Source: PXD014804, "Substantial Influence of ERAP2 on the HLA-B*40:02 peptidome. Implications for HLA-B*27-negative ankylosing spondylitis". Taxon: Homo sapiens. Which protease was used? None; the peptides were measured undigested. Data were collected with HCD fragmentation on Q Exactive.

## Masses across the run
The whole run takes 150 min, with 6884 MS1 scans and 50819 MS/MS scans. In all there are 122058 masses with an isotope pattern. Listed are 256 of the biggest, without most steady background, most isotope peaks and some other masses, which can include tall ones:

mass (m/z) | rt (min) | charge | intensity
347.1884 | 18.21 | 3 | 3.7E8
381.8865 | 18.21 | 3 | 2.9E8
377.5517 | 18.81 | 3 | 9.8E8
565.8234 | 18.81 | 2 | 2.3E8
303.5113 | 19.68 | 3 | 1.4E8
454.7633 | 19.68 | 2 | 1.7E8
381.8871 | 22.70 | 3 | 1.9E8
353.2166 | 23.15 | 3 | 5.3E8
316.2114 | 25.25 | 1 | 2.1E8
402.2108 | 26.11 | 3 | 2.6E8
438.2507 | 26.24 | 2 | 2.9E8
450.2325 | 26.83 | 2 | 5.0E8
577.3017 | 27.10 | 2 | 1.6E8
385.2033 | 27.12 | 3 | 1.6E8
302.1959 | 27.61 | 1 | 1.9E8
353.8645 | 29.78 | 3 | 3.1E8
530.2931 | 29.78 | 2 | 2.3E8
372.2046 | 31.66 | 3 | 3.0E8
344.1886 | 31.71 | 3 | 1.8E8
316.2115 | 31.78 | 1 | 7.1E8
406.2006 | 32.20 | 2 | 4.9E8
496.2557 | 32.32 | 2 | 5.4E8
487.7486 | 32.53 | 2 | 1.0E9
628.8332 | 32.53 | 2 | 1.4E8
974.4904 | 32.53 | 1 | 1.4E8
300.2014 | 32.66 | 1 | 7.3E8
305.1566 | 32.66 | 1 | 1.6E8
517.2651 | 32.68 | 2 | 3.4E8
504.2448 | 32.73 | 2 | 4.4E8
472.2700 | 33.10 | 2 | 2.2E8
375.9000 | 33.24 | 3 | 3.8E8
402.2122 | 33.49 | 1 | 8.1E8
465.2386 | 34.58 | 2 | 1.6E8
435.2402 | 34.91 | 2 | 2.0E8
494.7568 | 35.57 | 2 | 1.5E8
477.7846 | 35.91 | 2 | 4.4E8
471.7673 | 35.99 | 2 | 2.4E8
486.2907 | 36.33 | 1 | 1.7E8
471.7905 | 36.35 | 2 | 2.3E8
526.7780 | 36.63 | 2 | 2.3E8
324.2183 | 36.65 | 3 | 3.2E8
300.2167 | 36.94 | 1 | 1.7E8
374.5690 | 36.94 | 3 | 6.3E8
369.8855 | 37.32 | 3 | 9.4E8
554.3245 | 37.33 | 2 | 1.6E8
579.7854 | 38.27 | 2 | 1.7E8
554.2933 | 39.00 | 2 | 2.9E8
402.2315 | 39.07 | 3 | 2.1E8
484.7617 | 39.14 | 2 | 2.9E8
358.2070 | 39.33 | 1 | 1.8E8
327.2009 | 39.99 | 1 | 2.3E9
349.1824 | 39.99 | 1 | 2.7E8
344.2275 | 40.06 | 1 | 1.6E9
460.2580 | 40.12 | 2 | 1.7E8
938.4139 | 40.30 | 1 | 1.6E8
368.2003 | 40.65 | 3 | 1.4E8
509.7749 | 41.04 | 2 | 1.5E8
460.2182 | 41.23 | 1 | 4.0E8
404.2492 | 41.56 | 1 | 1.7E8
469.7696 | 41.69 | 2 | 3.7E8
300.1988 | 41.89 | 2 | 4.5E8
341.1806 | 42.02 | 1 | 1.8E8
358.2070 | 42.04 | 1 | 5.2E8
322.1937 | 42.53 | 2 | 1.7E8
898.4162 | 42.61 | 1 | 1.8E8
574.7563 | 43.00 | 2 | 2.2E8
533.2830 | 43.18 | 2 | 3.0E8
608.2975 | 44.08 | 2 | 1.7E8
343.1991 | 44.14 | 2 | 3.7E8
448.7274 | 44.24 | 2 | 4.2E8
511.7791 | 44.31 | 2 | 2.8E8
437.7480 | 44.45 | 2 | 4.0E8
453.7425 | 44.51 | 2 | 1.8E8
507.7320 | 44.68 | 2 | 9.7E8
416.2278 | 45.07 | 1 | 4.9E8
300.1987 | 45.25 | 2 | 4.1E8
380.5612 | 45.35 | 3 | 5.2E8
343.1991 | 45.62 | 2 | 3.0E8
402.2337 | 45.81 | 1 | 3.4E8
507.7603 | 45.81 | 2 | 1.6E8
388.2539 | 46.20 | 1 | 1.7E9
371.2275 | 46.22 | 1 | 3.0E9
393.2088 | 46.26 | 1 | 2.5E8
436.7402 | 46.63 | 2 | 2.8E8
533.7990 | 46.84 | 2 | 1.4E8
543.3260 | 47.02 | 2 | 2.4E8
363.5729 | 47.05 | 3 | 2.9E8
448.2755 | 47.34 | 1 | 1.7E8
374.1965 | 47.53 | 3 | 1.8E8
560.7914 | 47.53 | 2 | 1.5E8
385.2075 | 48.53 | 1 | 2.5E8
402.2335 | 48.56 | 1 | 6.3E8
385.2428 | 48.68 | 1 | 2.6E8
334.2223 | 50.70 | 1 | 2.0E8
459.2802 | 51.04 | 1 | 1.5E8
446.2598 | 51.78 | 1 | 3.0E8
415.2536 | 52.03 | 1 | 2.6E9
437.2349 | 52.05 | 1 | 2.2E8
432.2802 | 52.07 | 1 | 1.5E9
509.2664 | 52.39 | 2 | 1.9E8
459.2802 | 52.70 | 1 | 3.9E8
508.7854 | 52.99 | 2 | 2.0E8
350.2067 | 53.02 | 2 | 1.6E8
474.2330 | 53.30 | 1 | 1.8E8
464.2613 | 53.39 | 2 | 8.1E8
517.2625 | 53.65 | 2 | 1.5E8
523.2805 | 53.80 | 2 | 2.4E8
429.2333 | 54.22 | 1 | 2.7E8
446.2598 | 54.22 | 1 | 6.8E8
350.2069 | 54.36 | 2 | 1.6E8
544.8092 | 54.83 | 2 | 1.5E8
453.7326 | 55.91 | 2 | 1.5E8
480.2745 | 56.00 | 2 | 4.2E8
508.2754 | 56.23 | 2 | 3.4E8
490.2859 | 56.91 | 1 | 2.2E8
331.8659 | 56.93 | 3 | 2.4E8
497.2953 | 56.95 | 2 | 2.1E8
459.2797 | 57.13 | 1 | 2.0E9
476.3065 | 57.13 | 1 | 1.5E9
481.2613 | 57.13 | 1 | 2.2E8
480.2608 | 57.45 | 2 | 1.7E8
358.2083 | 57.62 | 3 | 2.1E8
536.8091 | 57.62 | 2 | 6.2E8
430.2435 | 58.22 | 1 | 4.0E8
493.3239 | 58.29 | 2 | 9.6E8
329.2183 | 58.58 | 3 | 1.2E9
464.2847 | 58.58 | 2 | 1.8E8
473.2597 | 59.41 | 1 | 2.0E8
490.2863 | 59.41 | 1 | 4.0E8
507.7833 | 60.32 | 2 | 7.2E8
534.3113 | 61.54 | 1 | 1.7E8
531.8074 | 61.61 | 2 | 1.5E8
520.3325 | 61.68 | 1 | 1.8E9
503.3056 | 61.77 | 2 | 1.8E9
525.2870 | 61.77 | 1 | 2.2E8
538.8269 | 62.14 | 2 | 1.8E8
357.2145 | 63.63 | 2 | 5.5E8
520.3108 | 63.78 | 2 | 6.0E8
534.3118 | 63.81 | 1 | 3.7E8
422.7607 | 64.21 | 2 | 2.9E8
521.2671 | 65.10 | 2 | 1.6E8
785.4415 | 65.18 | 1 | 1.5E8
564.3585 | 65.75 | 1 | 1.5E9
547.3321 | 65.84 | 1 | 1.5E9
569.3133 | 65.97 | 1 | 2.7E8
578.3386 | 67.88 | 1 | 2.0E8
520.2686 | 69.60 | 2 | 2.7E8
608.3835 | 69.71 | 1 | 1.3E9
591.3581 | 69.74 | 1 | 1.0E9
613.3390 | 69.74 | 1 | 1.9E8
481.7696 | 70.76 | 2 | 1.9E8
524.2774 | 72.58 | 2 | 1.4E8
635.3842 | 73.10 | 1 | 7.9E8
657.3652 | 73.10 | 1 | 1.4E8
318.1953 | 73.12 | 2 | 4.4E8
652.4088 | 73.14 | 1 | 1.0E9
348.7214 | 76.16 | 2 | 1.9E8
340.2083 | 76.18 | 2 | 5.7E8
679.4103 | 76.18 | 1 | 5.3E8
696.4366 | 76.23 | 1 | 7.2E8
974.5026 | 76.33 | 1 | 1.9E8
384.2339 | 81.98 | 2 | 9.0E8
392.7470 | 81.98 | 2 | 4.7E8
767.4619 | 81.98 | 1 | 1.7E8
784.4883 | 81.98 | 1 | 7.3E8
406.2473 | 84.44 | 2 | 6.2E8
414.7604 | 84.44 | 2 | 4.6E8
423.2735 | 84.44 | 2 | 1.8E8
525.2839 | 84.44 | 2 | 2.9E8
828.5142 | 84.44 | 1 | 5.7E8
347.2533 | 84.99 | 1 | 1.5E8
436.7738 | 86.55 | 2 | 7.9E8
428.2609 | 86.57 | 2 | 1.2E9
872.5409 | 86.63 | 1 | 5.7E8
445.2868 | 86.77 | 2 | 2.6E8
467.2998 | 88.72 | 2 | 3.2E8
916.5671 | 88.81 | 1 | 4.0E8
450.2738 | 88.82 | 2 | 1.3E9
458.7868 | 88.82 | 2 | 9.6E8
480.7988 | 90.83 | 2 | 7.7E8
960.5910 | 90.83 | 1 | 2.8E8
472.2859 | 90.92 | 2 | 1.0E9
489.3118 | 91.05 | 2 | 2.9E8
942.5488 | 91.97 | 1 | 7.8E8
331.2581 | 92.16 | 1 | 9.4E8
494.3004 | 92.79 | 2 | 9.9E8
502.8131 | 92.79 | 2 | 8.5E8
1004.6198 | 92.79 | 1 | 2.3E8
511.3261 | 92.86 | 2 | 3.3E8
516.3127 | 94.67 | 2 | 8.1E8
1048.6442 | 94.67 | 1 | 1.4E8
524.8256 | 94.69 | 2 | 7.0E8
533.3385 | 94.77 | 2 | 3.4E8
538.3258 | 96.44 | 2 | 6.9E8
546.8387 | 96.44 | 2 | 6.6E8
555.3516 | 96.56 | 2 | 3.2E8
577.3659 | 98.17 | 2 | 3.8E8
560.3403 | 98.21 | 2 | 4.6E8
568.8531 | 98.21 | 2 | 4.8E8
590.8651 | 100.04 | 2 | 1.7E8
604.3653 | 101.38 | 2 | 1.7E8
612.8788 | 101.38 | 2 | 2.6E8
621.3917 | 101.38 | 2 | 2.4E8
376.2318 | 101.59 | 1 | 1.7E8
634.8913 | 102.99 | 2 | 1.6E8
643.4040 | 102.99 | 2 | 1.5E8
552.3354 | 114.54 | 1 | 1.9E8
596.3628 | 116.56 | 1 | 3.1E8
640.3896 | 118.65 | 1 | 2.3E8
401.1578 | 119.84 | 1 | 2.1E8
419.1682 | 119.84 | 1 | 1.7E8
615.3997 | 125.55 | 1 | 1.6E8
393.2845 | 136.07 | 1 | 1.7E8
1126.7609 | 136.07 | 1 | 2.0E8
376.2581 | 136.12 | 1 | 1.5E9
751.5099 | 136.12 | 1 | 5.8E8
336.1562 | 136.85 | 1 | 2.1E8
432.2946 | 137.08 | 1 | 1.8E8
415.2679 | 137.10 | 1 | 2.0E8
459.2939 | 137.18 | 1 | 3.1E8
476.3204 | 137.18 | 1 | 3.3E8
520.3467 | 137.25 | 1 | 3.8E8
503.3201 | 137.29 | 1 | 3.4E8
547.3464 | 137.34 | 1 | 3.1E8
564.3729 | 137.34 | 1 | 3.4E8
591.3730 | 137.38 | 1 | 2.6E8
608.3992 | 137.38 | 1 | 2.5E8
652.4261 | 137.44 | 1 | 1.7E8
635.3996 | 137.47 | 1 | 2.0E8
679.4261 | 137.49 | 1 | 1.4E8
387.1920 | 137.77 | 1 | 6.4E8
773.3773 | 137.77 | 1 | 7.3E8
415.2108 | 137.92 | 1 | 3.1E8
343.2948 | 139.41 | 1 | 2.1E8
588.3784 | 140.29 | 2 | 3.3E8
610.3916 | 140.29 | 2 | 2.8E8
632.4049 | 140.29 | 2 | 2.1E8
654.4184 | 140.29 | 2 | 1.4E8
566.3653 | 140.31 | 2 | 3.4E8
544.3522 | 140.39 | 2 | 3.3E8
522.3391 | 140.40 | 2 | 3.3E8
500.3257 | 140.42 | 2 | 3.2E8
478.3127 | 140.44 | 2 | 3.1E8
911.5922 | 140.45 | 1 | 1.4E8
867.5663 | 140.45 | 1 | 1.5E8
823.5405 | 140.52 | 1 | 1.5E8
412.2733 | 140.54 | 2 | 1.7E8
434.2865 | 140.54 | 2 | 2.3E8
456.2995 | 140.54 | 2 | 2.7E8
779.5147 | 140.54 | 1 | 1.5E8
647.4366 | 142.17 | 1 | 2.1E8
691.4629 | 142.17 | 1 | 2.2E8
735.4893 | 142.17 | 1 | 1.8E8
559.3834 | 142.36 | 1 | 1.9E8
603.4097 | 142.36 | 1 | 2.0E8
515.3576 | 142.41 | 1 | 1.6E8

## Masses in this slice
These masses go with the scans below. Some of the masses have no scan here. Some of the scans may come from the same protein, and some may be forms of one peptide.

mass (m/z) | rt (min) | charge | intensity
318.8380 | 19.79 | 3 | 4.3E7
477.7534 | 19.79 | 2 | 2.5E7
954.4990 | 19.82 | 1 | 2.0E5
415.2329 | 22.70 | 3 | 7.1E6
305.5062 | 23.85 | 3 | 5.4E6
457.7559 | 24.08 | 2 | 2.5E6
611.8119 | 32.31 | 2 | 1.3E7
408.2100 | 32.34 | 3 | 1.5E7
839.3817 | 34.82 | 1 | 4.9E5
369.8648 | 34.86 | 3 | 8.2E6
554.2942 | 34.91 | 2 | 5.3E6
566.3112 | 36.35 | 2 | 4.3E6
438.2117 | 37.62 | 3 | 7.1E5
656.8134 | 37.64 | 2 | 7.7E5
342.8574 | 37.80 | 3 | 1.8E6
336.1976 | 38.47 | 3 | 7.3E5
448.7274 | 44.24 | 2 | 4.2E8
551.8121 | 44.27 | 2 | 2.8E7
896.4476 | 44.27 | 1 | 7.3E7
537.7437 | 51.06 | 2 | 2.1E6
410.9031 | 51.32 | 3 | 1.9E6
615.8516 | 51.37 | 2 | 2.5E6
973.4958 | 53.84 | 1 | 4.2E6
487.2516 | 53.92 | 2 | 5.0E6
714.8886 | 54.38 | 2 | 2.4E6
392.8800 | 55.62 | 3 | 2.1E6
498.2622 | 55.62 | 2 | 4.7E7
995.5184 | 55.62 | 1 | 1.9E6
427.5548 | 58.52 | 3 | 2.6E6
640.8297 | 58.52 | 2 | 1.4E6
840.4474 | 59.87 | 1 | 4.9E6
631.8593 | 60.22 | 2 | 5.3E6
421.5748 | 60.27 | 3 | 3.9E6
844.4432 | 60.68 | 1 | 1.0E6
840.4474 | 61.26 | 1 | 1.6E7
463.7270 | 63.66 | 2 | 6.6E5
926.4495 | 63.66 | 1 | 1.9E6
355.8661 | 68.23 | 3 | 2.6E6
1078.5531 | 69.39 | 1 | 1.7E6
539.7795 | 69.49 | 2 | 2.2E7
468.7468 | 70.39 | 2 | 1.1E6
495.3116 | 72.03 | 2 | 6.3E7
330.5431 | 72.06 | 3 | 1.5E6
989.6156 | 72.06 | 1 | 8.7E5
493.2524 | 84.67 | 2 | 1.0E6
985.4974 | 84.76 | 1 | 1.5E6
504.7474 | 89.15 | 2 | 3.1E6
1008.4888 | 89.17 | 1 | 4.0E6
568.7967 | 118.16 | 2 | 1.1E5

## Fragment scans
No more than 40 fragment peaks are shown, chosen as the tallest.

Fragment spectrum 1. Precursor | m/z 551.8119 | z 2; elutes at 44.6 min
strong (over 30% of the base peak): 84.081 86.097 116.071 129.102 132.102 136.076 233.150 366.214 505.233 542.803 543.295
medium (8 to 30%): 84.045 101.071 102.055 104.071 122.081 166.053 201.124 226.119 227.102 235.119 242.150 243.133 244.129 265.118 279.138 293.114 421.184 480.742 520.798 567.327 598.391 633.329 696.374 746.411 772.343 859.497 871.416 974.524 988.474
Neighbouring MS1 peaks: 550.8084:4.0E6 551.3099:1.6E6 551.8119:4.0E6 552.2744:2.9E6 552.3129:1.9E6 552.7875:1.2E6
Match: KDILKPEIM(ox)
ID confidence: confident
Source protein: Exosome complex component RRP4 (EXOSC2, Q13868)
Peak labels: 84.045 is immonium E-H2O, 84.081 is immonium K-NH3, 86.097 is immonium L/I, 102.055 is immonium E, 166.053 is y(1), 226.119 is b(2)-H2O, 227.102 is b(2)-NH3, 244.129 is b(2), 279.138 is y(2), 505.233 is y(4), 542.803 is prec-H2O++, 543.295 is prec-NH3++, 598.391 is b(5), 633.329 is y(5), 746.411 is y(6), 859.497 is y(7), 974.524 is y(8)

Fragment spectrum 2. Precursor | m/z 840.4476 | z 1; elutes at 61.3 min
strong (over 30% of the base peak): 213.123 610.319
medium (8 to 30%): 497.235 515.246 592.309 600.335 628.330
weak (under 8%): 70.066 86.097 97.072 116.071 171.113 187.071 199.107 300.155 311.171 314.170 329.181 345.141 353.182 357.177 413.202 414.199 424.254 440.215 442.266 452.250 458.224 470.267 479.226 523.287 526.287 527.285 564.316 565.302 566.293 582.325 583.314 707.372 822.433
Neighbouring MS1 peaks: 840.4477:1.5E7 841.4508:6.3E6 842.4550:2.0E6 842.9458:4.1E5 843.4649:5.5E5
Match: GEIGIGTPP
ID confidence: possible
Lower-ranked matches: GEIGLGTPP (possible)
Leucine and isoleucine cannot be told apart here.
Source protein: Cathepsin D (CTSD, P07339) (or a close relative)
Peak labels (best match): 70.066 is immonium P, 86.097 is immonium L/I, 116.071 is y(1), 171.113 is internal IG, 187.071 is b(2), 199.107 is internal TP, 213.123 is y(2), 300.155 is b(3), 314.170 is y(3), 329.181 is a(4), 353.182 is y(4)-H2O, 357.177 is b(4), 452.250 is b(5)-H2O, 523.287 is y(6)-H2O, 527.285 is b(6), 600.335 is a(7), 610.319 is b(7)-H2O, 628.330 is b(7), 707.372 is b(8)-H2O, 822.433 is prec-H2O

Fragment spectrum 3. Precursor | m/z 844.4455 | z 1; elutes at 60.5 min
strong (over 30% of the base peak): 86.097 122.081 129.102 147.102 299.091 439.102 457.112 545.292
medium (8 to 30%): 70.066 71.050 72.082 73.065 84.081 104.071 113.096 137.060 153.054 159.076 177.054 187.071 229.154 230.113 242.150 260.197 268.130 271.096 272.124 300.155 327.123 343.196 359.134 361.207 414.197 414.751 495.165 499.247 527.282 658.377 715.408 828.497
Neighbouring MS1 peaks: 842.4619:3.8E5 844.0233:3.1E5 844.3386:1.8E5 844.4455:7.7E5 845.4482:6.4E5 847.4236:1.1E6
Match: ADLPSTQL
ID confidence: probable
Source protein: Dedicator of cytokinesis protein 8 (DOCK8, Q8NF50)
Peak labels: 70.066 is immonium P, 86.097 is immonium L/I, 159.076 is a(2), 187.071 is b(2), 242.150 is y(2)-H2O, 300.155 is b(3), 343.196 is y(3)-H2O, 361.207 is y(3), 414.197 is internal PSTQ, 527.282 is y(5)-H2O, 545.292 is y(5), 658.377 is y(6)

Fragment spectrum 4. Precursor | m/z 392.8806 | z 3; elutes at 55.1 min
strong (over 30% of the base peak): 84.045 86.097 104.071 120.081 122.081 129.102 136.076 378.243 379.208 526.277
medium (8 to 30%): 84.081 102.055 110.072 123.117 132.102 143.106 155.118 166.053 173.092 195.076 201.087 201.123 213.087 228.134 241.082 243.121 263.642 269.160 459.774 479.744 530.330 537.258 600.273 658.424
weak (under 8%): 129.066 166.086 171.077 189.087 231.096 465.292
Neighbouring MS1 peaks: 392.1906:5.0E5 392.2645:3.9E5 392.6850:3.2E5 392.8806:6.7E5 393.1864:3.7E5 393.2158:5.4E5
Match: EEYPKLREL
ID confidence: confident
Source protein: N(6)-adenosine-methyltransferase non-catalytic subunit METTL14 (METTL14, Q9HCE5)
Peak labels: 84.045 is immonium E-H2O, 84.081 is immonium K-NH3, 86.097 is immonium L/I, 102.055 is a(1), 132.102 is y(1), 136.076 is immonium Y, 231.096 is a(2), 241.082 is b(2)-H2O, 378.243 is y(6)++, 459.774 is y(7)++, 530.330 is y(4), 658.424 is y(5)

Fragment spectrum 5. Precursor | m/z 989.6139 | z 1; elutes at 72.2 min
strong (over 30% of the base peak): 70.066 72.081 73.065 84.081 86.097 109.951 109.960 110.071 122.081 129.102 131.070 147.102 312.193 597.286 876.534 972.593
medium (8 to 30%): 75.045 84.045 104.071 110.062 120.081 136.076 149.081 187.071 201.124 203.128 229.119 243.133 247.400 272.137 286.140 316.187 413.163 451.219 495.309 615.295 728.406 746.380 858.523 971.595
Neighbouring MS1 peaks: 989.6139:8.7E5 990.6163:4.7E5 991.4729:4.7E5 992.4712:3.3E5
Match: RDFKVVLL
ID confidence: probable
Source protein: Replication factor C subunit 3 (RFC3, P40938)
Peak labels: 72.081 is immonium V, 84.081 is immonium K-NH3, 86.097 is immonium L/I, 120.081 is immonium F, 272.137 is b(2), 728.406 is b(6)-NH3, 858.523 is b(7), 971.595 is prec-H2O, 972.593 is prec-NH3

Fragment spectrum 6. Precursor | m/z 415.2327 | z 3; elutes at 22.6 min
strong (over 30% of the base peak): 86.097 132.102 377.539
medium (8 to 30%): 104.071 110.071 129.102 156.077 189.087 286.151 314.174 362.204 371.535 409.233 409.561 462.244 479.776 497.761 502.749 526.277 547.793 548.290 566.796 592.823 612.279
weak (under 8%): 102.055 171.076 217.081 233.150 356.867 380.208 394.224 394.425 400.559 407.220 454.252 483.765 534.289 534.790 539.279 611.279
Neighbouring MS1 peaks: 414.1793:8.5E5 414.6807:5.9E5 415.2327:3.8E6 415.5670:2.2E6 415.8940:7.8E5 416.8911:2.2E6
Match: REARARAEATL
ID confidence: probable
Source protein: Eukaryotic translation initiation factor 5B (EIF5B, O60841)
Peak labels: 86.097 is immonium L/I, 102.055 is immonium E, 132.102 is y(1), 233.150 is y(2), 286.151 is b(2), 362.204 is b(6)-NH3++, 409.233 is prec-H2O+++, 409.561 is prec-NH3+++, 462.244 is b(8)-NH3++, 479.776 is y(9)++, 497.761 is b(9)-NH3++, 547.793 is b(10)-H2O++, 548.290 is b(10)-NH3++

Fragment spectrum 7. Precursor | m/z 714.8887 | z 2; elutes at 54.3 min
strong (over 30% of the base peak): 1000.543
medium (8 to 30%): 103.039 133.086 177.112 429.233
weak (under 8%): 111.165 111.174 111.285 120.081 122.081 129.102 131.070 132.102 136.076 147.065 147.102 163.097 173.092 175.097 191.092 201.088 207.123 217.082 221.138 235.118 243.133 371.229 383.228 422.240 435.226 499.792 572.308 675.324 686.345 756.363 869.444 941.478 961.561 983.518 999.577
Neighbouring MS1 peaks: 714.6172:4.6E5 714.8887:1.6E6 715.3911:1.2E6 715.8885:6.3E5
Match: no reliable match

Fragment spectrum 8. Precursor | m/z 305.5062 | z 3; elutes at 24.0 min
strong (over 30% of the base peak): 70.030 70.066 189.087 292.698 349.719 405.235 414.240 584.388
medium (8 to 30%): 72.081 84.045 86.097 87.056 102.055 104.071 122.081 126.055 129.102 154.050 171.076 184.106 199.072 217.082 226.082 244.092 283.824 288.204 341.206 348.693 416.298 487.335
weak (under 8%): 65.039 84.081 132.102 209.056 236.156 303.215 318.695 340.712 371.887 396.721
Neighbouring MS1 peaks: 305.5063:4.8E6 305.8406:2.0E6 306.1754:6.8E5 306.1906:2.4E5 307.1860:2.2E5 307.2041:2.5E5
Match: SENPAKRL
ID confidence: confident
Source protein: 18S rRNA (guanine-N(7))-methyltransferase (BUD23, O43709)
Peak labels: 70.066 is immonium P, 84.045 is immonium E-H2O, 84.081 is immonium K-NH3, 86.097 is immonium L/I, 87.056 is immonium N, 102.055 is immonium E, 132.102 is y(1), 189.087 is a(2), 199.072 is b(2)-H2O, 217.082 is b(2), 226.082 is internal EN-H2O, 244.092 is internal EN, 288.204 is y(2), 292.698 is y(5)++, 341.206 is y(6)-NH3++, 349.719 is y(6)++, 405.235 is y(7)-H2O++, 414.240 is y(7)++, 416.298 is y(3), 487.335 is y(4), 584.388 is y(5)

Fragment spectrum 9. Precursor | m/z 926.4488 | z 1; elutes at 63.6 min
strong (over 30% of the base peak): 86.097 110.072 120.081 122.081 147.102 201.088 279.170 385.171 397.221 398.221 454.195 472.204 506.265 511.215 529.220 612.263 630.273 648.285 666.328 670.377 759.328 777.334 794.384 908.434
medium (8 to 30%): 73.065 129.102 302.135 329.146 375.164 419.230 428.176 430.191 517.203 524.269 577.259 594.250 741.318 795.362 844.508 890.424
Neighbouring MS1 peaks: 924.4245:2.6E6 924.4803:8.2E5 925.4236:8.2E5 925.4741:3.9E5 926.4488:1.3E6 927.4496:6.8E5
Match: AETTSGTFL
ID confidence: confident
Source protein: RNA 3'-terminal phosphate cyclase-like protein (RCL1, Q9Y2P8)
Peak labels: 86.097 is immonium L/I, 120.081 is immonium F, 201.088 is b(2), 279.170 is y(2), 302.135 is b(3), 385.171 is b(4)-H2O, 419.230 is y(4)-H2O, 472.204 is b(5)-H2O, 506.265 is y(5)-H2O, 524.269 is y(5), 529.220 is b(6)-H2O, 630.273 is b(7)-H2O, 648.285 is b(7), 777.334 is b(8)-H2O, 795.362 is b(8), 908.434 is prec-H2O

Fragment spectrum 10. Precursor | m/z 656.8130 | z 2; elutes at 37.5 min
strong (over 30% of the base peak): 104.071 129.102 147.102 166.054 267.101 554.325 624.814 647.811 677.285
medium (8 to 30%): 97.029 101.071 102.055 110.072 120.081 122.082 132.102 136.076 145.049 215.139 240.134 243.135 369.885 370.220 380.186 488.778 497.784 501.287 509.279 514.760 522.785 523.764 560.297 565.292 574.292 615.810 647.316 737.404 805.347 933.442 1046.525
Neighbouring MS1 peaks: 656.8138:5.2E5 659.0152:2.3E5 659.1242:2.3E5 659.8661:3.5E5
Match: REFEDQKLTM(ox)
ID confidence: confident
Source protein: tRNA N(3)-cytidine methyltransferase METTL6 (METTL6, Q8TCB7)
Peak labels: 101.071 is immonium Q, 102.055 is immonium E, 120.081 is immonium F, 166.054 is y(1), 267.101 is y(2), 380.186 is y(3), 514.760 is b(8)-H2O++, 523.764 is b(8)++, 565.292 is b(9)-H2O++, 574.292 is b(9)++, 624.814 is prec-CH4SO++, 647.811 is prec-H2O++, 677.285 is b(5), 805.347 is b(6), 933.442 is b(7), 1046.525 is b(8)

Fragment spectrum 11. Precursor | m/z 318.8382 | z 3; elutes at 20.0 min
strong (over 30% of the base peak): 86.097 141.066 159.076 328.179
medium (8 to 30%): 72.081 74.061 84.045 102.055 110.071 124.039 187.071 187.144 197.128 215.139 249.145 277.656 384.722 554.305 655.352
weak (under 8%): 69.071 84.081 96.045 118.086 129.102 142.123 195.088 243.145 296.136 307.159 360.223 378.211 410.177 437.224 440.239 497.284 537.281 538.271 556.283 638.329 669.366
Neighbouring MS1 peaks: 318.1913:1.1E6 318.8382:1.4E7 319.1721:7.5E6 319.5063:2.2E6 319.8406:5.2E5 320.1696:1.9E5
Match: GEITGHNKV
ID confidence: confident
Source protein: WD repeat-containing protein 1 (WDR1, O75083)
Peak labels: 72.081 is immonium V, 74.061 is immonium T, 84.045 is immonium E-H2O, 84.081 is immonium K-NH3, 86.097 is immonium L/I, 102.055 is immonium E, 110.071 is immonium H, 118.086 is y(1), 159.076 is a(2), 187.071 is b(2), 187.144 is internal IT-CO, 195.088 is internal GH, 197.128 is internal IT-H2O, 215.139 is internal IT, 243.145 is internal NK, 249.145 is y(4)++, 277.656 is y(5)++, 296.136 is internal TGH, 328.179 is y(6)++, 360.223 is y(3), 384.722 is y(7)++, 410.177 is internal TGHN, 437.224 is internal GHNK, 440.239 is y(8)-H2O++, 497.284 is y(4), 537.281 is y(5)-NH3, 554.305 is y(5), 638.329 is y(6)-NH3, 655.352 is y(6)

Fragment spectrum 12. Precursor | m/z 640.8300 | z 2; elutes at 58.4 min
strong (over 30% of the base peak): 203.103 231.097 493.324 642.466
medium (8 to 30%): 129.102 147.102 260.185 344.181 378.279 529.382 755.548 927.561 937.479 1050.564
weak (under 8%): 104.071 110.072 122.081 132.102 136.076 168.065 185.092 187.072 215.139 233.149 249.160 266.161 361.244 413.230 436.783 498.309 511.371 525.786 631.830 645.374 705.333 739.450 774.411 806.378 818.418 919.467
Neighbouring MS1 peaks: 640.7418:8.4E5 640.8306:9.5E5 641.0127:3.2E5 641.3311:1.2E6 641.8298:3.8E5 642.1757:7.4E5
Match: TEIYEFHKTL
ID confidence: confident
Source protein: Putative neutrophil cytosol factor 1B (NCF1B, A6NI72) (or a close relative)
Peak labels: 110.072 is immonium H, 132.102 is y(1), 136.076 is immonium Y, 203.103 is a(2), 215.139 is y(2)-H2O, 231.097 is b(2), 233.149 is y(2), 344.181 is b(3), 361.244 is y(3), 413.230 is internal FHK, 498.309 is y(4), 525.786 is y(8)++, 631.830 is prec-H2O++, 645.374 is y(5), 774.411 is y(6), 919.467 is y(7)-H2O, 937.479 is y(7), 1050.564 is y(8)

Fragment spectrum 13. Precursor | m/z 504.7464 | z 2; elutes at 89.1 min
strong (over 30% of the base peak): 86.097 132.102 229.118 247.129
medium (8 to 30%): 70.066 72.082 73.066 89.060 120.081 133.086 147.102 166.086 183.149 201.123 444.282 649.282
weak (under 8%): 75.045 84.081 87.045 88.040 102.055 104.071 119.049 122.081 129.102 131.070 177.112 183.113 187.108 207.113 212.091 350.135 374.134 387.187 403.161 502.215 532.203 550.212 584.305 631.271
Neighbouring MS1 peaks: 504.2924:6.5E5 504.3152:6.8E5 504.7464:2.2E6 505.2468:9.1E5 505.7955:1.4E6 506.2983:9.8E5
Match: VEFDSAIDL
ID confidence: confident
Source protein: Trifunctional purine biosynthetic protein adenosine-3 (GART, P22102)
Peak labels: 72.082 is immonium V, 86.097 is immonium L/I, 88.040 is immonium D, 102.055 is immonium E, 120.081 is immonium F, 132.102 is y(1), 201.123 is a(2), 229.118 is b(2), 247.129 is y(2), 350.135 is internal FDS, 387.187 is internal DSAI, 631.271 is b(6)-H2O, 649.282 is b(6)

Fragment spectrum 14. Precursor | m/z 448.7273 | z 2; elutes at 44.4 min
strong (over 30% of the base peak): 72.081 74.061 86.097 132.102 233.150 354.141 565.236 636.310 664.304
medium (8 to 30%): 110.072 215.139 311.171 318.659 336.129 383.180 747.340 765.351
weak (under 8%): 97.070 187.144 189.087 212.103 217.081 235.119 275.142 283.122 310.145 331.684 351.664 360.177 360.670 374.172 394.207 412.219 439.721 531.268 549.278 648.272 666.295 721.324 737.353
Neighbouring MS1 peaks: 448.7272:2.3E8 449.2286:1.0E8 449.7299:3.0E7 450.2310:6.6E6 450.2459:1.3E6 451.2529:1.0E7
Match: SEHPNVTL
ID confidence: confident
Source protein: DNA dC->dU-editing enzyme APOBEC-3B (APOBEC3B, Q9UH17)
Peak labels: 72.081 is immonium V, 74.061 is immonium T, 86.097 is immonium L/I, 110.072 is immonium H, 132.102 is y(1), 189.087 is a(2), 212.103 is internal PN, 215.139 is y(2)-H2O, 217.081 is b(2), 233.150 is y(2), 235.119 is internal HP, 283.122 is b(5)++, 311.171 is internal PNV, 331.684 is y(6)-H2O++, 336.129 is b(3)-H2O, 354.141 is b(3), 374.172 is b(7)-H2O++, 383.180 is b(7)++, 412.219 is internal PNVT, 439.721 is prec-H2O++, 565.236 is b(5), 636.310 is a(6), 664.304 is b(6), 737.353 is a(7), 747.340 is b(7)-H2O, 765.351 is b(7)

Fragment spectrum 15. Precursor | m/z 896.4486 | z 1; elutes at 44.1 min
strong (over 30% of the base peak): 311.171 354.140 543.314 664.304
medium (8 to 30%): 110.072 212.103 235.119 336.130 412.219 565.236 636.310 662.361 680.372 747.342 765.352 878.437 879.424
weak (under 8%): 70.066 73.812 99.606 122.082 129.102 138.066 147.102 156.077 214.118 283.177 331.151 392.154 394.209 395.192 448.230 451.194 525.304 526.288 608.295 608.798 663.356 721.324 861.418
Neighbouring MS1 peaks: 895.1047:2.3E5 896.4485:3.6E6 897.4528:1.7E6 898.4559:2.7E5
Same neutral mass as scan 14, at another charge and at about the same time. The peaks in common include scan 14's b(3), b(5), b(6) and b(7).
Match: SEHPNVTL
ID confidence: confident
Source protein: DNA dC->dU-editing enzyme APOBEC-3B (APOBEC3B, Q9UH17)
Peak labels: 70.066 is immonium P, 110.072 is immonium H, 212.103 is internal PN, 214.118 is internal NV, 235.119 is internal HP, 311.171 is internal PNV, 354.140 is b(3), 412.219 is internal PNVT, 448.230 is internal HPNV, 451.194 is b(4), 525.304 is y(5)-H2O, 526.288 is y(5)-NH3, 543.314 is y(5), 565.236 is b(5), 636.310 is a(6), 662.361 is y(6)-H2O, 664.304 is b(6), 680.372 is y(6), 747.342 is b(7)-H2O, 765.352 is b(7), 878.437 is prec-H2O, 879.424 is prec-NH3

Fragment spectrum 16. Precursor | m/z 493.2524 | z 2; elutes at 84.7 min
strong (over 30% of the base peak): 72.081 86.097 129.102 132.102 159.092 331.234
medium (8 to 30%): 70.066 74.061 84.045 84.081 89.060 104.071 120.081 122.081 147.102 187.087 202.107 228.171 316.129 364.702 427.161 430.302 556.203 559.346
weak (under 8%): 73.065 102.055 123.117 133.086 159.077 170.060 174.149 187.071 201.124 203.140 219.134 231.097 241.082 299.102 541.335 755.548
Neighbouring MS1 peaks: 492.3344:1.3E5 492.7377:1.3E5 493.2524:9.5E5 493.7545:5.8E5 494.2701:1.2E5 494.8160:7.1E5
Match: (pyro)-QEWEVKAL
ID confidence: confident
Source protein: WD repeat-containing protein 46 (WDR46, O15213)
Peak labels: 72.081 is immonium V, 84.045 is a(1), 84.081 is immonium K-NH3, 86.097 is immonium L/I, 102.055 is immonium E, 132.102 is y(1), 159.092 is immonium W, 203.140 is y(2), 228.171 is internal VK, 241.082 is b(2), 316.129 is internal EW, 331.234 is y(3), 364.702 is y(6)-NH3++, 427.161 is b(3), 430.302 is y(4), 541.335 is y(5)-H2O, 556.203 is b(4), 559.346 is y(5)

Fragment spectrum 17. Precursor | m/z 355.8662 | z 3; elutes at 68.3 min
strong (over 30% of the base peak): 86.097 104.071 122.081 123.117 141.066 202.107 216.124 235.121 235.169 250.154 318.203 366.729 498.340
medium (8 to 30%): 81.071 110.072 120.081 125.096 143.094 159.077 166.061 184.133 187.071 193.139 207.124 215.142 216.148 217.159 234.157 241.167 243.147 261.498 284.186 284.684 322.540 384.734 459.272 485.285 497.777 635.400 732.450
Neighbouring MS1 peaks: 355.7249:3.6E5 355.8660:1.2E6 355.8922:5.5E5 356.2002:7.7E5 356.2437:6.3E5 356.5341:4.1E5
Match: ADFPHPLRL
ID confidence: confident
Source protein: DNA polymerase kappa (POLK, Q9UBT6)
Peak labels: 86.097 is immonium L/I, 110.072 is immonium H, 120.081 is immonium F, 159.077 is a(2), 187.071 is b(2), 318.203 is y(5)++, 366.729 is y(6)++, 497.777 is y(8)++, 498.340 is y(4), 635.400 is y(5), 732.450 is y(6)

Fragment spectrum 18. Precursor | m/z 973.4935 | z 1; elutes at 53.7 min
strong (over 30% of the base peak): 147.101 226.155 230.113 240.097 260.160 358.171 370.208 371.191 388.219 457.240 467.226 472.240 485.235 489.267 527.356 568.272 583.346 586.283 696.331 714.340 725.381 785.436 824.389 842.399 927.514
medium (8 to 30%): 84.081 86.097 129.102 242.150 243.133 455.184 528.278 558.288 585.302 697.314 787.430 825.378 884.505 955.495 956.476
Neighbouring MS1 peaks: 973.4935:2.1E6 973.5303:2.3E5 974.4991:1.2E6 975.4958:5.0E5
Match: GEAGGITQQI
ID confidence: confident
Source protein: Eukaryotic translation initiation factor 5B (EIF5B, O60841)
Peak labels: 86.097 is immonium L/I, 230.113 is a(3), 242.150 is y(2)-H2O, 260.160 is y(2), 358.171 is internal TQQ, 370.208 is y(3)-H2O, 388.219 is y(3), 457.240 is a(6), 467.226 is b(6)-H2O, 485.235 is b(6), 489.267 is y(4), 558.288 is a(7), 568.272 is b(7)-H2O, 586.283 is b(7), 696.331 is b(8)-H2O, 697.314 is b(8)-NH3, 714.340 is b(8), 787.430 is y(8), 824.389 is b(9)-H2O, 825.378 is b(9)-NH3, 842.399 is b(9), 956.476 is prec-NH3

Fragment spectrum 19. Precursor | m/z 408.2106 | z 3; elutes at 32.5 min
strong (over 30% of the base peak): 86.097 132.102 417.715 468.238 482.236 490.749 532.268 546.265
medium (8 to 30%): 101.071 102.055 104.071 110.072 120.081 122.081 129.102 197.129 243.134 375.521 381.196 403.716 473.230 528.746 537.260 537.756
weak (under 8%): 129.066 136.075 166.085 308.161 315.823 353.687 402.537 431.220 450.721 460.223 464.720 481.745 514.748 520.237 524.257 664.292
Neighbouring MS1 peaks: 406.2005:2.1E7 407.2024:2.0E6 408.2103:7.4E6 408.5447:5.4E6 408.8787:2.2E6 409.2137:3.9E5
Match: TERRYQEQL
ID confidence: confident
Source protein: Rho guanine nucleotide exchange factor 39 (ARHGEF39, Q8N4T4)
Peak labels: 86.097 is immonium L/I, 101.071 is immonium Q, 102.055 is immonium E, 132.102 is y(1), 136.075 is immonium Y, 243.134 is y(2)-NH3, 353.687 is b(5)++, 402.537 is prec-NH3+++, 417.715 is b(6)++, 473.230 is b(7)-H2O++, 482.236 is b(7)++, 537.260 is b(8)-H2O++, 537.756 is b(8)-NH3++, 546.265 is b(8)++

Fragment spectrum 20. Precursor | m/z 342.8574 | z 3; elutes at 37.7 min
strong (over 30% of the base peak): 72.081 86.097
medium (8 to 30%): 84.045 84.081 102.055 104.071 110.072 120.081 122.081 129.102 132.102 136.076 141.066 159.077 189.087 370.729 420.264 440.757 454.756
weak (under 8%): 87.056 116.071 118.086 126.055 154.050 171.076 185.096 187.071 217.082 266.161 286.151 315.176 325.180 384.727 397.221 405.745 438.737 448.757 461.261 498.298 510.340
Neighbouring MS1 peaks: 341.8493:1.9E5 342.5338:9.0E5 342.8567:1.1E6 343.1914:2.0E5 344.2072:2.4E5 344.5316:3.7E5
Match: SENSVHKLL
ID confidence: probable
Source protein: Cleavage and polyadenylation specificity factor subunit 7 (CPSF7, Q8N684)
Peak labels: 72.081 is immonium V, 84.045 is immonium E-H2O, 84.081 is immonium K-NH3, 86.097 is immonium L/I, 87.056 is immonium N, 102.055 is immonium E, 110.072 is immonium H, 132.102 is y(1), 189.087 is a(2), 217.082 is b(2), 266.161 is internal HK, 405.745 is y(7)++, 461.261 is y(8)-H2O++, 510.340 is y(4)

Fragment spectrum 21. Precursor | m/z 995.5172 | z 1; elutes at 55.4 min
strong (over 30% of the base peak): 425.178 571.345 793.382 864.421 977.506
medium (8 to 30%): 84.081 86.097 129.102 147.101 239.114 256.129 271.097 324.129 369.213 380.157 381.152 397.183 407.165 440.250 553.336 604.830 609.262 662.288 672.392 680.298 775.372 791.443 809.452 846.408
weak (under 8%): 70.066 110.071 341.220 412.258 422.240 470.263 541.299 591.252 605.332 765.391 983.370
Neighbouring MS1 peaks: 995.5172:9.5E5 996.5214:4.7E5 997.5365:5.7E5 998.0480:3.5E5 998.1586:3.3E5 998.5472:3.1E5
Match: GEHTPSALAI
ID confidence: confident
Source protein: Fructose-bisphosphate aldolase A (ALDOA, P04075)
Peak labels: 70.066 is immonium P, 86.097 is immonium L/I, 110.071 is immonium H, 239.114 is internal HT, 256.129 is internal PSA, 324.129 is b(3), 369.213 is internal PSAL, 397.183 is a(4), 425.178 is b(4), 440.250 is internal PSALA, 553.336 is y(6)-H2O, 571.345 is y(6), 591.252 is b(6)-H2O, 609.262 is b(6), 662.288 is b(7)-H2O, 672.392 is y(7), 680.298 is b(7), 765.391 is a(8), 775.372 is b(8)-H2O, 791.443 is y(8)-H2O, 793.382 is b(8), 809.452 is y(8), 846.408 is b(9)-H2O, 864.421 is b(9), 977.506 is prec-H2O

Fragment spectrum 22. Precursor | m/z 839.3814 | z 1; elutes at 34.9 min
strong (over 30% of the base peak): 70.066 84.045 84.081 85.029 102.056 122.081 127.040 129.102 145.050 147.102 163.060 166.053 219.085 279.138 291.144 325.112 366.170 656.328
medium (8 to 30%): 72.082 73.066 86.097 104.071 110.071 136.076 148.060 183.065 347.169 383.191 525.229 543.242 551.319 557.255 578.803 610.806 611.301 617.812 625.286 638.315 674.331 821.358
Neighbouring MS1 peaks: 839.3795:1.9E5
Match: VDTGTSLM(ox)
ID confidence: probable
Source protein: Cathepsin D (CTSD, P07339)
Peak labels: 72.082 is immonium V, 86.097 is immonium L/I, 102.056 is y(1)-CH4SO, 166.053 is y(1), 279.138 is y(2), 366.170 is y(3), 543.242 is b(6)-H2O, 625.286 is y(6), 656.328 is b(7)-H2O, 674.331 is b(7)

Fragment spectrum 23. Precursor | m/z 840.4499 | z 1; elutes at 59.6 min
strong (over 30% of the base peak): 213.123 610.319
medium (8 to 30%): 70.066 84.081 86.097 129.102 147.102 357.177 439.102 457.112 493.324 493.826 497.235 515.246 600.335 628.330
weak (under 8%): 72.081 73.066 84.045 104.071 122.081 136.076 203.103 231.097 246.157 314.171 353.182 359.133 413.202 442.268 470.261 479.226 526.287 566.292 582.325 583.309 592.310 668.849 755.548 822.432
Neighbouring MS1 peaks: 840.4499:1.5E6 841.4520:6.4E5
Match: GEIGIGTPP
ID confidence: possible
Lower-ranked matches: GEIGLGTPP (possible)
Leucine and isoleucine cannot be told apart here.
Source protein: Cathepsin D (CTSD, P07339) (or a close relative)
Peak labels (best match): 70.066 is immonium P, 84.045 is immonium E-H2O, 86.097 is immonium L/I, 213.123 is y(2), 314.171 is y(3), 353.182 is y(4)-H2O, 357.177 is b(4), 442.268 is a(5), 470.261 is b(5), 600.335 is a(7), 610.319 is b(7)-H2O, 628.330 is b(7), 822.432 is prec-H2O

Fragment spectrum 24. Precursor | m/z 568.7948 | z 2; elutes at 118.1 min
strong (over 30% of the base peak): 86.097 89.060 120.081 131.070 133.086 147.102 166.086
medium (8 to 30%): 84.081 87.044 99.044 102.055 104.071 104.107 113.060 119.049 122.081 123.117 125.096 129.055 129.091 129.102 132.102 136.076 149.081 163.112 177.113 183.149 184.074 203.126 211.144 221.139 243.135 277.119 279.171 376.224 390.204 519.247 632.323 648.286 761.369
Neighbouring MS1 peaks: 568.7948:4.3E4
Match: FEIEIEPLF
ID confidence: probable
Lower-ranked matches: FEIEIEPIF (unlikely)
Leucine and isoleucine cannot be told apart here.
Source protein: Dedicator of cytokinesis protein 8 (DOCK8, Q8NF50) (or a close relative)
Peak labels (best match): 86.097 is immonium L/I, 102.055 is immonium E, 120.081 is immonium F, 166.086 is y(1), 277.119 is b(2), 279.171 is y(2), 376.224 is y(3), 390.204 is b(3), 519.247 is b(4), 632.323 is b(5), 761.369 is b(6)

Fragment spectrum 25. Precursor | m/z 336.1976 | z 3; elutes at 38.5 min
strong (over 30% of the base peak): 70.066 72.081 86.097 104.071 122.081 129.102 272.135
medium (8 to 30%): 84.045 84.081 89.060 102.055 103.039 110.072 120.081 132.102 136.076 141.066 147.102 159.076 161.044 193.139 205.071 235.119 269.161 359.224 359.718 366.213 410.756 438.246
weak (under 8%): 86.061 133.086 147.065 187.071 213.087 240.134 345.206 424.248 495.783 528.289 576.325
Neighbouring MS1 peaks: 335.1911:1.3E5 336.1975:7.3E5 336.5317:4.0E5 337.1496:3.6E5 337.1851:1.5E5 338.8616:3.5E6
Match: RDQKLPHL
ID confidence: confident
Source protein: Trifunctional purine biosynthetic protein adenosine-3 (GART, P22102)
Peak labels: 70.066 is immonium P, 84.045 is immonium Q-NH3, 84.081 is immonium K-NH3, 86.097 is immonium L/I, 110.072 is immonium H, 132.102 is y(1), 269.161 is y(2), 272.135 is b(2), 359.718 is y(6)-NH3++, 366.213 is y(3), 438.246 is b(7)++, 528.289 is b(4)

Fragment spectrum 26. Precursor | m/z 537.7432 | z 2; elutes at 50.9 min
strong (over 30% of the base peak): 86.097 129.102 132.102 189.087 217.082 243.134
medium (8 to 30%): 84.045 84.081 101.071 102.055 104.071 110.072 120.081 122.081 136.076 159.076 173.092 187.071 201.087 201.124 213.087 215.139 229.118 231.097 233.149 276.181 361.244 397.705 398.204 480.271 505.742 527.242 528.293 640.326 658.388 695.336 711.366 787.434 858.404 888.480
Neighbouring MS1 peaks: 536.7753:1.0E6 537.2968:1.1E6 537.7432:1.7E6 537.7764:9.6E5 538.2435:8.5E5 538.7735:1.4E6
Match: SEM(ox)ALEHEL
ID confidence: confident
Source protein: Dedicator of cytokinesis protein 8 (DOCK8, Q8NF50)
Peak labels: 84.045 is immonium E-H2O, 86.097 is immonium L/I, 102.055 is immonium E, 110.072 is immonium H, 132.102 is y(1), 189.087 is a(2), 217.082 is b(2), 243.134 is y(2)-H2O, 398.204 is y(3), 505.742 is prec-CH4SO++, 527.242 is y(4), 640.326 is y(5), 711.366 is y(6), 858.404 is y(7)

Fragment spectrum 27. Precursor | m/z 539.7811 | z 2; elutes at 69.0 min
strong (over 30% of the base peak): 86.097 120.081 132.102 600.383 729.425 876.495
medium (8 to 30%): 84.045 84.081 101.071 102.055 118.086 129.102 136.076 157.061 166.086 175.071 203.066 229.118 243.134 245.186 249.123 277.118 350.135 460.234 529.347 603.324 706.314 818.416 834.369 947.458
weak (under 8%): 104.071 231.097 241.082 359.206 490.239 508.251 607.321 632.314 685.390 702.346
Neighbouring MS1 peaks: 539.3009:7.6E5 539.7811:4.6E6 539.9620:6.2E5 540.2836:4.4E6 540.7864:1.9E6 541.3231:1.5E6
Match: SDFEARQLL
ID confidence: confident
Source protein: RING finger protein 44 (RNF44, Q7L0R7)
Peak labels: 84.045 is immonium E-H2O, 86.097 is immonium L/I, 101.071 is immonium Q, 102.055 is immonium E, 120.081 is immonium F, 132.102 is y(1), 175.071 is a(2), 203.066 is b(2), 245.186 is y(2), 249.123 is internal FE-CO, 277.118 is internal FE, 350.135 is b(3), 529.347 is y(4), 600.383 is y(5), 706.314 is b(6), 729.425 is y(6), 834.369 is b(7), 876.495 is y(7), 947.458 is b(8)

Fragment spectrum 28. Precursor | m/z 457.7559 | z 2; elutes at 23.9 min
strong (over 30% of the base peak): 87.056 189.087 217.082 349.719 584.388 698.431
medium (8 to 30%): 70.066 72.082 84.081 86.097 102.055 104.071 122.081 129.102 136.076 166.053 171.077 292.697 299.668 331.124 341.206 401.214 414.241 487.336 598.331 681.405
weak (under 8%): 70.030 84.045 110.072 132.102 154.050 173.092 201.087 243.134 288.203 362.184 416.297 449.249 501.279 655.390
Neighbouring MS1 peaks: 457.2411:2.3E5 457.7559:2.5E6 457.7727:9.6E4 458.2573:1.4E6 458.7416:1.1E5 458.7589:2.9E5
The same neutral mass as scan 8, in a different charge state and at about the same time. Shared peaks include scan 8's y(1), y(2), y(3), y(4), y(5), y(5)++, y(6)++ and y(7)++.
Match: SENPAKRL
ID confidence: confident
Source protein: 18S rRNA (guanine-N(7))-methyltransferase (BUD23, O43709)
Peak labels: 70.066 is immonium P, 84.045 is immonium E-H2O, 84.081 is immonium K-NH3, 86.097 is immonium L/I, 87.056 is immonium N, 102.055 is immonium E, 132.102 is y(1), 189.087 is a(2), 217.082 is b(2), 288.203 is y(2), 292.697 is y(5)++, 331.124 is b(3), 341.206 is y(6)-NH3++, 349.719 is y(6)++, 414.241 is y(7)++, 416.297 is y(3), 487.336 is y(4), 584.388 is y(5), 681.405 is y(6)-NH3, 698.431 is y(6)

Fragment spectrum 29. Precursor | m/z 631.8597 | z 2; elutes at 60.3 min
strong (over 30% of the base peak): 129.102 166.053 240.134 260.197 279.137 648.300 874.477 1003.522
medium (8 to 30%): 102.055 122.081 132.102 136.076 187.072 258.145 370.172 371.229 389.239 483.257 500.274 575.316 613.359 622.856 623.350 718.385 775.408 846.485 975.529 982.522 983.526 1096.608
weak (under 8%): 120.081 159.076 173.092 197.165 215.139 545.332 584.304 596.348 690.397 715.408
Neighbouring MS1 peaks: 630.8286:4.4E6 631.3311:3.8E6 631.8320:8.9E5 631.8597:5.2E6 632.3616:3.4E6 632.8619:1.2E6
Match: RELYGVGVEKL
ID confidence: confident
Source protein: Replication factor C subunit 3 (RFC3, P40938)
Peak labels: 102.055 is immonium E, 132.102 is y(1), 136.076 is immonium Y, 260.197 is y(2), 371.229 is y(3)-H2O, 389.239 is y(3), 545.332 is y(5), 622.856 is prec-H2O++, 623.350 is prec-NH3++, 690.397 is a(6), 718.385 is b(6), 775.408 is b(7), 846.485 is a(8), 874.477 is b(8), 975.529 is a(9), 1003.522 is b(9)
Likely also present: KEIELPSGQLM(ox)/2 at m/z 630.83, with 166.053 is y(1), 258.145 is b(2), 279.137 is y(2), 500.274 is b(4), 613.359 is b(5), 648.300 is y(6), 982.522 is b(9)

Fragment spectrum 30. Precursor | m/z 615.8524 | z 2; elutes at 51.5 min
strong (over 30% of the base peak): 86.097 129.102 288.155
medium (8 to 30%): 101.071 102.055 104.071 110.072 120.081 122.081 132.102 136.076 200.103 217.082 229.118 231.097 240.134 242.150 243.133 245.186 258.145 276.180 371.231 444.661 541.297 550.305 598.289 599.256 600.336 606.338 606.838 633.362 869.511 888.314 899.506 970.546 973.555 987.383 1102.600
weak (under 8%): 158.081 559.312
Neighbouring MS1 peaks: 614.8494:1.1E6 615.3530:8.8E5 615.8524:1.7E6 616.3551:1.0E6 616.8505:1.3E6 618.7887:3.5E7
Match: KEIQKLETEL
ID confidence: confident
Source protein: N-myc-interactor (NMI, Q13287)
Peak labels: 86.097 is immonium L/I, 101.071 is immonium Q, 102.055 is immonium E, 132.102 is y(1), 240.134 is b(2)-H2O, 243.133 is y(2)-H2O, 258.145 is b(2), 371.231 is b(3), 541.297 is b(9)-H2O++, 550.305 is b(9)++, 869.511 is b(7), 973.555 is y(8), 1102.600 is y(9)

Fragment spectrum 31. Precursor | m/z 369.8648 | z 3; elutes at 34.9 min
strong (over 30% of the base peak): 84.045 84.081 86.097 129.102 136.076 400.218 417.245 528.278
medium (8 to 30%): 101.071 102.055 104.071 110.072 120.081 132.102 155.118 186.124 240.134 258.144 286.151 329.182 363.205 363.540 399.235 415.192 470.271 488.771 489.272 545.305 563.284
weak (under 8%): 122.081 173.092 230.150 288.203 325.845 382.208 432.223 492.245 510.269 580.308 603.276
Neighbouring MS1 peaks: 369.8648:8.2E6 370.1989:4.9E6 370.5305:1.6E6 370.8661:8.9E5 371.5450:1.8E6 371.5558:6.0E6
Match: KEAAYQERL
ID confidence: confident
Source protein: RNA-binding protein 25 (RBM25, P49756)
Peak labels: 84.045 is immonium E-H2O, 84.081 is immonium K-NH3, 86.097 is immonium L/I, 101.071 is immonium Q, 102.055 is immonium E, 132.102 is y(1), 136.076 is immonium Y, 230.150 is a(2), 240.134 is b(2)-H2O, 258.144 is b(2), 286.151 is internal ER, 288.203 is y(2), 329.182 is b(3), 382.208 is b(4)-H2O, 399.235 is y(3)-H2O, 400.218 is b(4), 417.245 is y(3), 528.278 is y(4)-NH3, 545.305 is y(4), 563.284 is b(5)

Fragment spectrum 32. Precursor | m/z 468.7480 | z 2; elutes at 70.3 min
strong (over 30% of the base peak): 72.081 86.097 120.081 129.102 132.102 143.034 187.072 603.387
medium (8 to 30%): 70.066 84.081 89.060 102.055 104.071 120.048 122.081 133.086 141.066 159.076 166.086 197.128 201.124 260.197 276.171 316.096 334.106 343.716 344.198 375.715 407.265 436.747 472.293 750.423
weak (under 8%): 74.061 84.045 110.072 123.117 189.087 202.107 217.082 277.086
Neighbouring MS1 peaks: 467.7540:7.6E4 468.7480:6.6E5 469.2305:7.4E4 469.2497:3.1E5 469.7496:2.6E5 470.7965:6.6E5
Match: GEM(ox)PVFKL
ID confidence: confident
Source protein: Tripartite motif-containing protein 66 (TRIM66, O15016)
Peak labels: 70.066 is immonium P, 72.081 is immonium V, 84.045 is immonium E-H2O, 84.081 is immonium K-NH3, 86.097 is immonium L/I, 102.055 is immonium E, 120.081 is immonium F, 132.102 is y(1), 159.076 is a(2), 187.072 is b(2), 197.128 is internal PV, 260.197 is y(2), 276.171 is internal FK, 277.086 is internal EM(ox), 316.096 is b(3)-H2O, 334.106 is b(3), 343.716 is y(6)-CH4SO++, 344.198 is internal PVF, 375.715 is y(6)++, 407.265 is y(3), 436.747 is prec-CH4SO++, 472.293 is internal PVFK, 603.387 is y(5), 750.423 is y(6)

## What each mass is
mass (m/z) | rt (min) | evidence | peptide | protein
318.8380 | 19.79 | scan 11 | GEITGHNKV | WDR1
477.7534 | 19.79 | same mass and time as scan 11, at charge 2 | GEITGHNKV | WDR1
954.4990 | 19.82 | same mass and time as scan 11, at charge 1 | GEITGHNKV | WDR1
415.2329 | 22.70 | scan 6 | REARARAEATL | EIF5B
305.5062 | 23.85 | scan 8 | SENPAKRL | BUD23
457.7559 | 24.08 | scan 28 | SENPAKRL | BUD23
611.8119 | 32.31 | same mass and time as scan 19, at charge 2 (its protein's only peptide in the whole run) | TERRYQEQL | ARHGEF39 (rests on one peptide)
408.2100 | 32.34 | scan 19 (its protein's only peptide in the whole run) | TERRYQEQL | ARHGEF39 (rests on one peptide)
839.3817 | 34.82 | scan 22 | VDTGTSLM(ox) | CTSD
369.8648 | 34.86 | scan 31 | KEAAYQERL | RBM25
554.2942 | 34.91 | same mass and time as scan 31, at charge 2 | KEAAYQERL | RBM25
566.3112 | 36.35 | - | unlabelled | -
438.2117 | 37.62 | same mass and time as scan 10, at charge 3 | REFEDQKLTM(ox) | METTL6
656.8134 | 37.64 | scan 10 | REFEDQKLTM(ox) | METTL6
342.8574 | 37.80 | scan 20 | SENSVHKLL | CPSF7
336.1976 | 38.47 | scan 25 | RDQKLPHL | GART
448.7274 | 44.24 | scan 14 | SEHPNVTL | APOBEC3B
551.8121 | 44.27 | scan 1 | KDILKPEIM(ox) | EXOSC2
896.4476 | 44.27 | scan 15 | SEHPNVTL | APOBEC3B
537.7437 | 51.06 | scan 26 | SEM(ox)ALEHEL | DOCK8
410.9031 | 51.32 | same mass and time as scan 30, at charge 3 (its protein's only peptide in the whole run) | KEIQKLETEL | NMI (rests on one peptide)
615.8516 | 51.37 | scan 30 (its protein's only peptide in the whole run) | KEIQKLETEL | NMI (rests on one peptide)
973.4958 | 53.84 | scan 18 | GEAGGITQQI | EIF5B
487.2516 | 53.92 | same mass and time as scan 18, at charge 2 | GEAGGITQQI | EIF5B
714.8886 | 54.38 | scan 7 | unlabelled | -
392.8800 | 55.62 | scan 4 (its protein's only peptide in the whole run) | EEYPKLREL | METTL14 (rests on one peptide)
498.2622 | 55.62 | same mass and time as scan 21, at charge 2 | GEHTPSALAI | ALDOA
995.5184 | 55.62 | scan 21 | GEHTPSALAI | ALDOA
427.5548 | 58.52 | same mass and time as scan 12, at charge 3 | TEIYEFHKTL | NCF1B (or a close relative)
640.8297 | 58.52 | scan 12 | TEIYEFHKTL | NCF1B (or a close relative)
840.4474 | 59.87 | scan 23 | GEIGIGTPP (I or L uncertain) | CTSD (or a close relative)
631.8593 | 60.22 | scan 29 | RELYGVGVEKL | RFC3
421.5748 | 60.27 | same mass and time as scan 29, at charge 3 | RELYGVGVEKL | RFC3
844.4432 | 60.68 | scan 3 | ADLPSTQL | DOCK8
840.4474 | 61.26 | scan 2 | GEIGIGTPP (I or L uncertain) | CTSD (or a close relative)
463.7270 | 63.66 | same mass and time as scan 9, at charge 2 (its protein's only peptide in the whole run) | AETTSGTFL | RCL1 (rests on one peptide)
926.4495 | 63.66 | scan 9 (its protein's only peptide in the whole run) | AETTSGTFL | RCL1 (rests on one peptide)
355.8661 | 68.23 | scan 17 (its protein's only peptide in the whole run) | ADFPHPLRL | POLK (rests on one peptide)
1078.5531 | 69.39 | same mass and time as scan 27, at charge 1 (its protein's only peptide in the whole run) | SDFEARQLL | RNF44 (rests on one peptide)
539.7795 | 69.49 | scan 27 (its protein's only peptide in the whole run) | SDFEARQLL | RNF44 (rests on one peptide)
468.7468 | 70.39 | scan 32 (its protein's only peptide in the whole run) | GEM(ox)PVFKL | TRIM66 (rests on one peptide)
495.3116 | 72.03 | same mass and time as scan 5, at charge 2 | RDFKVVLL | RFC3
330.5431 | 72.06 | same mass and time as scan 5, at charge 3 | RDFKVVLL | RFC3
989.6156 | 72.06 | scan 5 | RDFKVVLL | RFC3
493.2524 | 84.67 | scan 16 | (pyro)-QEWEVKAL | WDR46
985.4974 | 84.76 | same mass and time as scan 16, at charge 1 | (pyro)-QEWEVKAL | WDR46
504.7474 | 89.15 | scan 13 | VEFDSAIDL | GART
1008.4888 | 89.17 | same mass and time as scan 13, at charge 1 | VEFDSAIDL | GART
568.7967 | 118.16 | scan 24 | FEIEIEPLF | DOCK8 (or a close relative)

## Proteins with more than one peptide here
- Scans 2, 22 and 23: 2 peptides of Cathepsin D (CTSD, P07339). These scans cover residues 81-89 and 294-301 of its 412 residues. 1 of the peptides could also come from a close relative.
- Scans 3, 24 and 26: 3 peptides of Dedicator of cytokinesis protein 8 (DOCK8, Q8NF50). These scans cover residues 277-285, 765-773 and 1317-1324 of its 2099 residues. 1 of the peptides could also come from a close relative.
- Scans 5 and 29: 2 peptides of Replication factor C subunit 3 (RFC3, P40938). These scans cover residues 57-67 and 127-134 of its 356 residues.
- Scans 6 and 18: 2 peptides of Eukaryotic translation initiation factor 5B (EIF5B, O60841). These scans cover residues 413-423 and 659-668 of its 1220 residues.
- Scans 13 and 25: 2 peptides of Trifunctional purine biosynthetic protein adenosine-3 (GART, P22102). These scans cover residues 595-602 and 872-880 of its 1010 residues.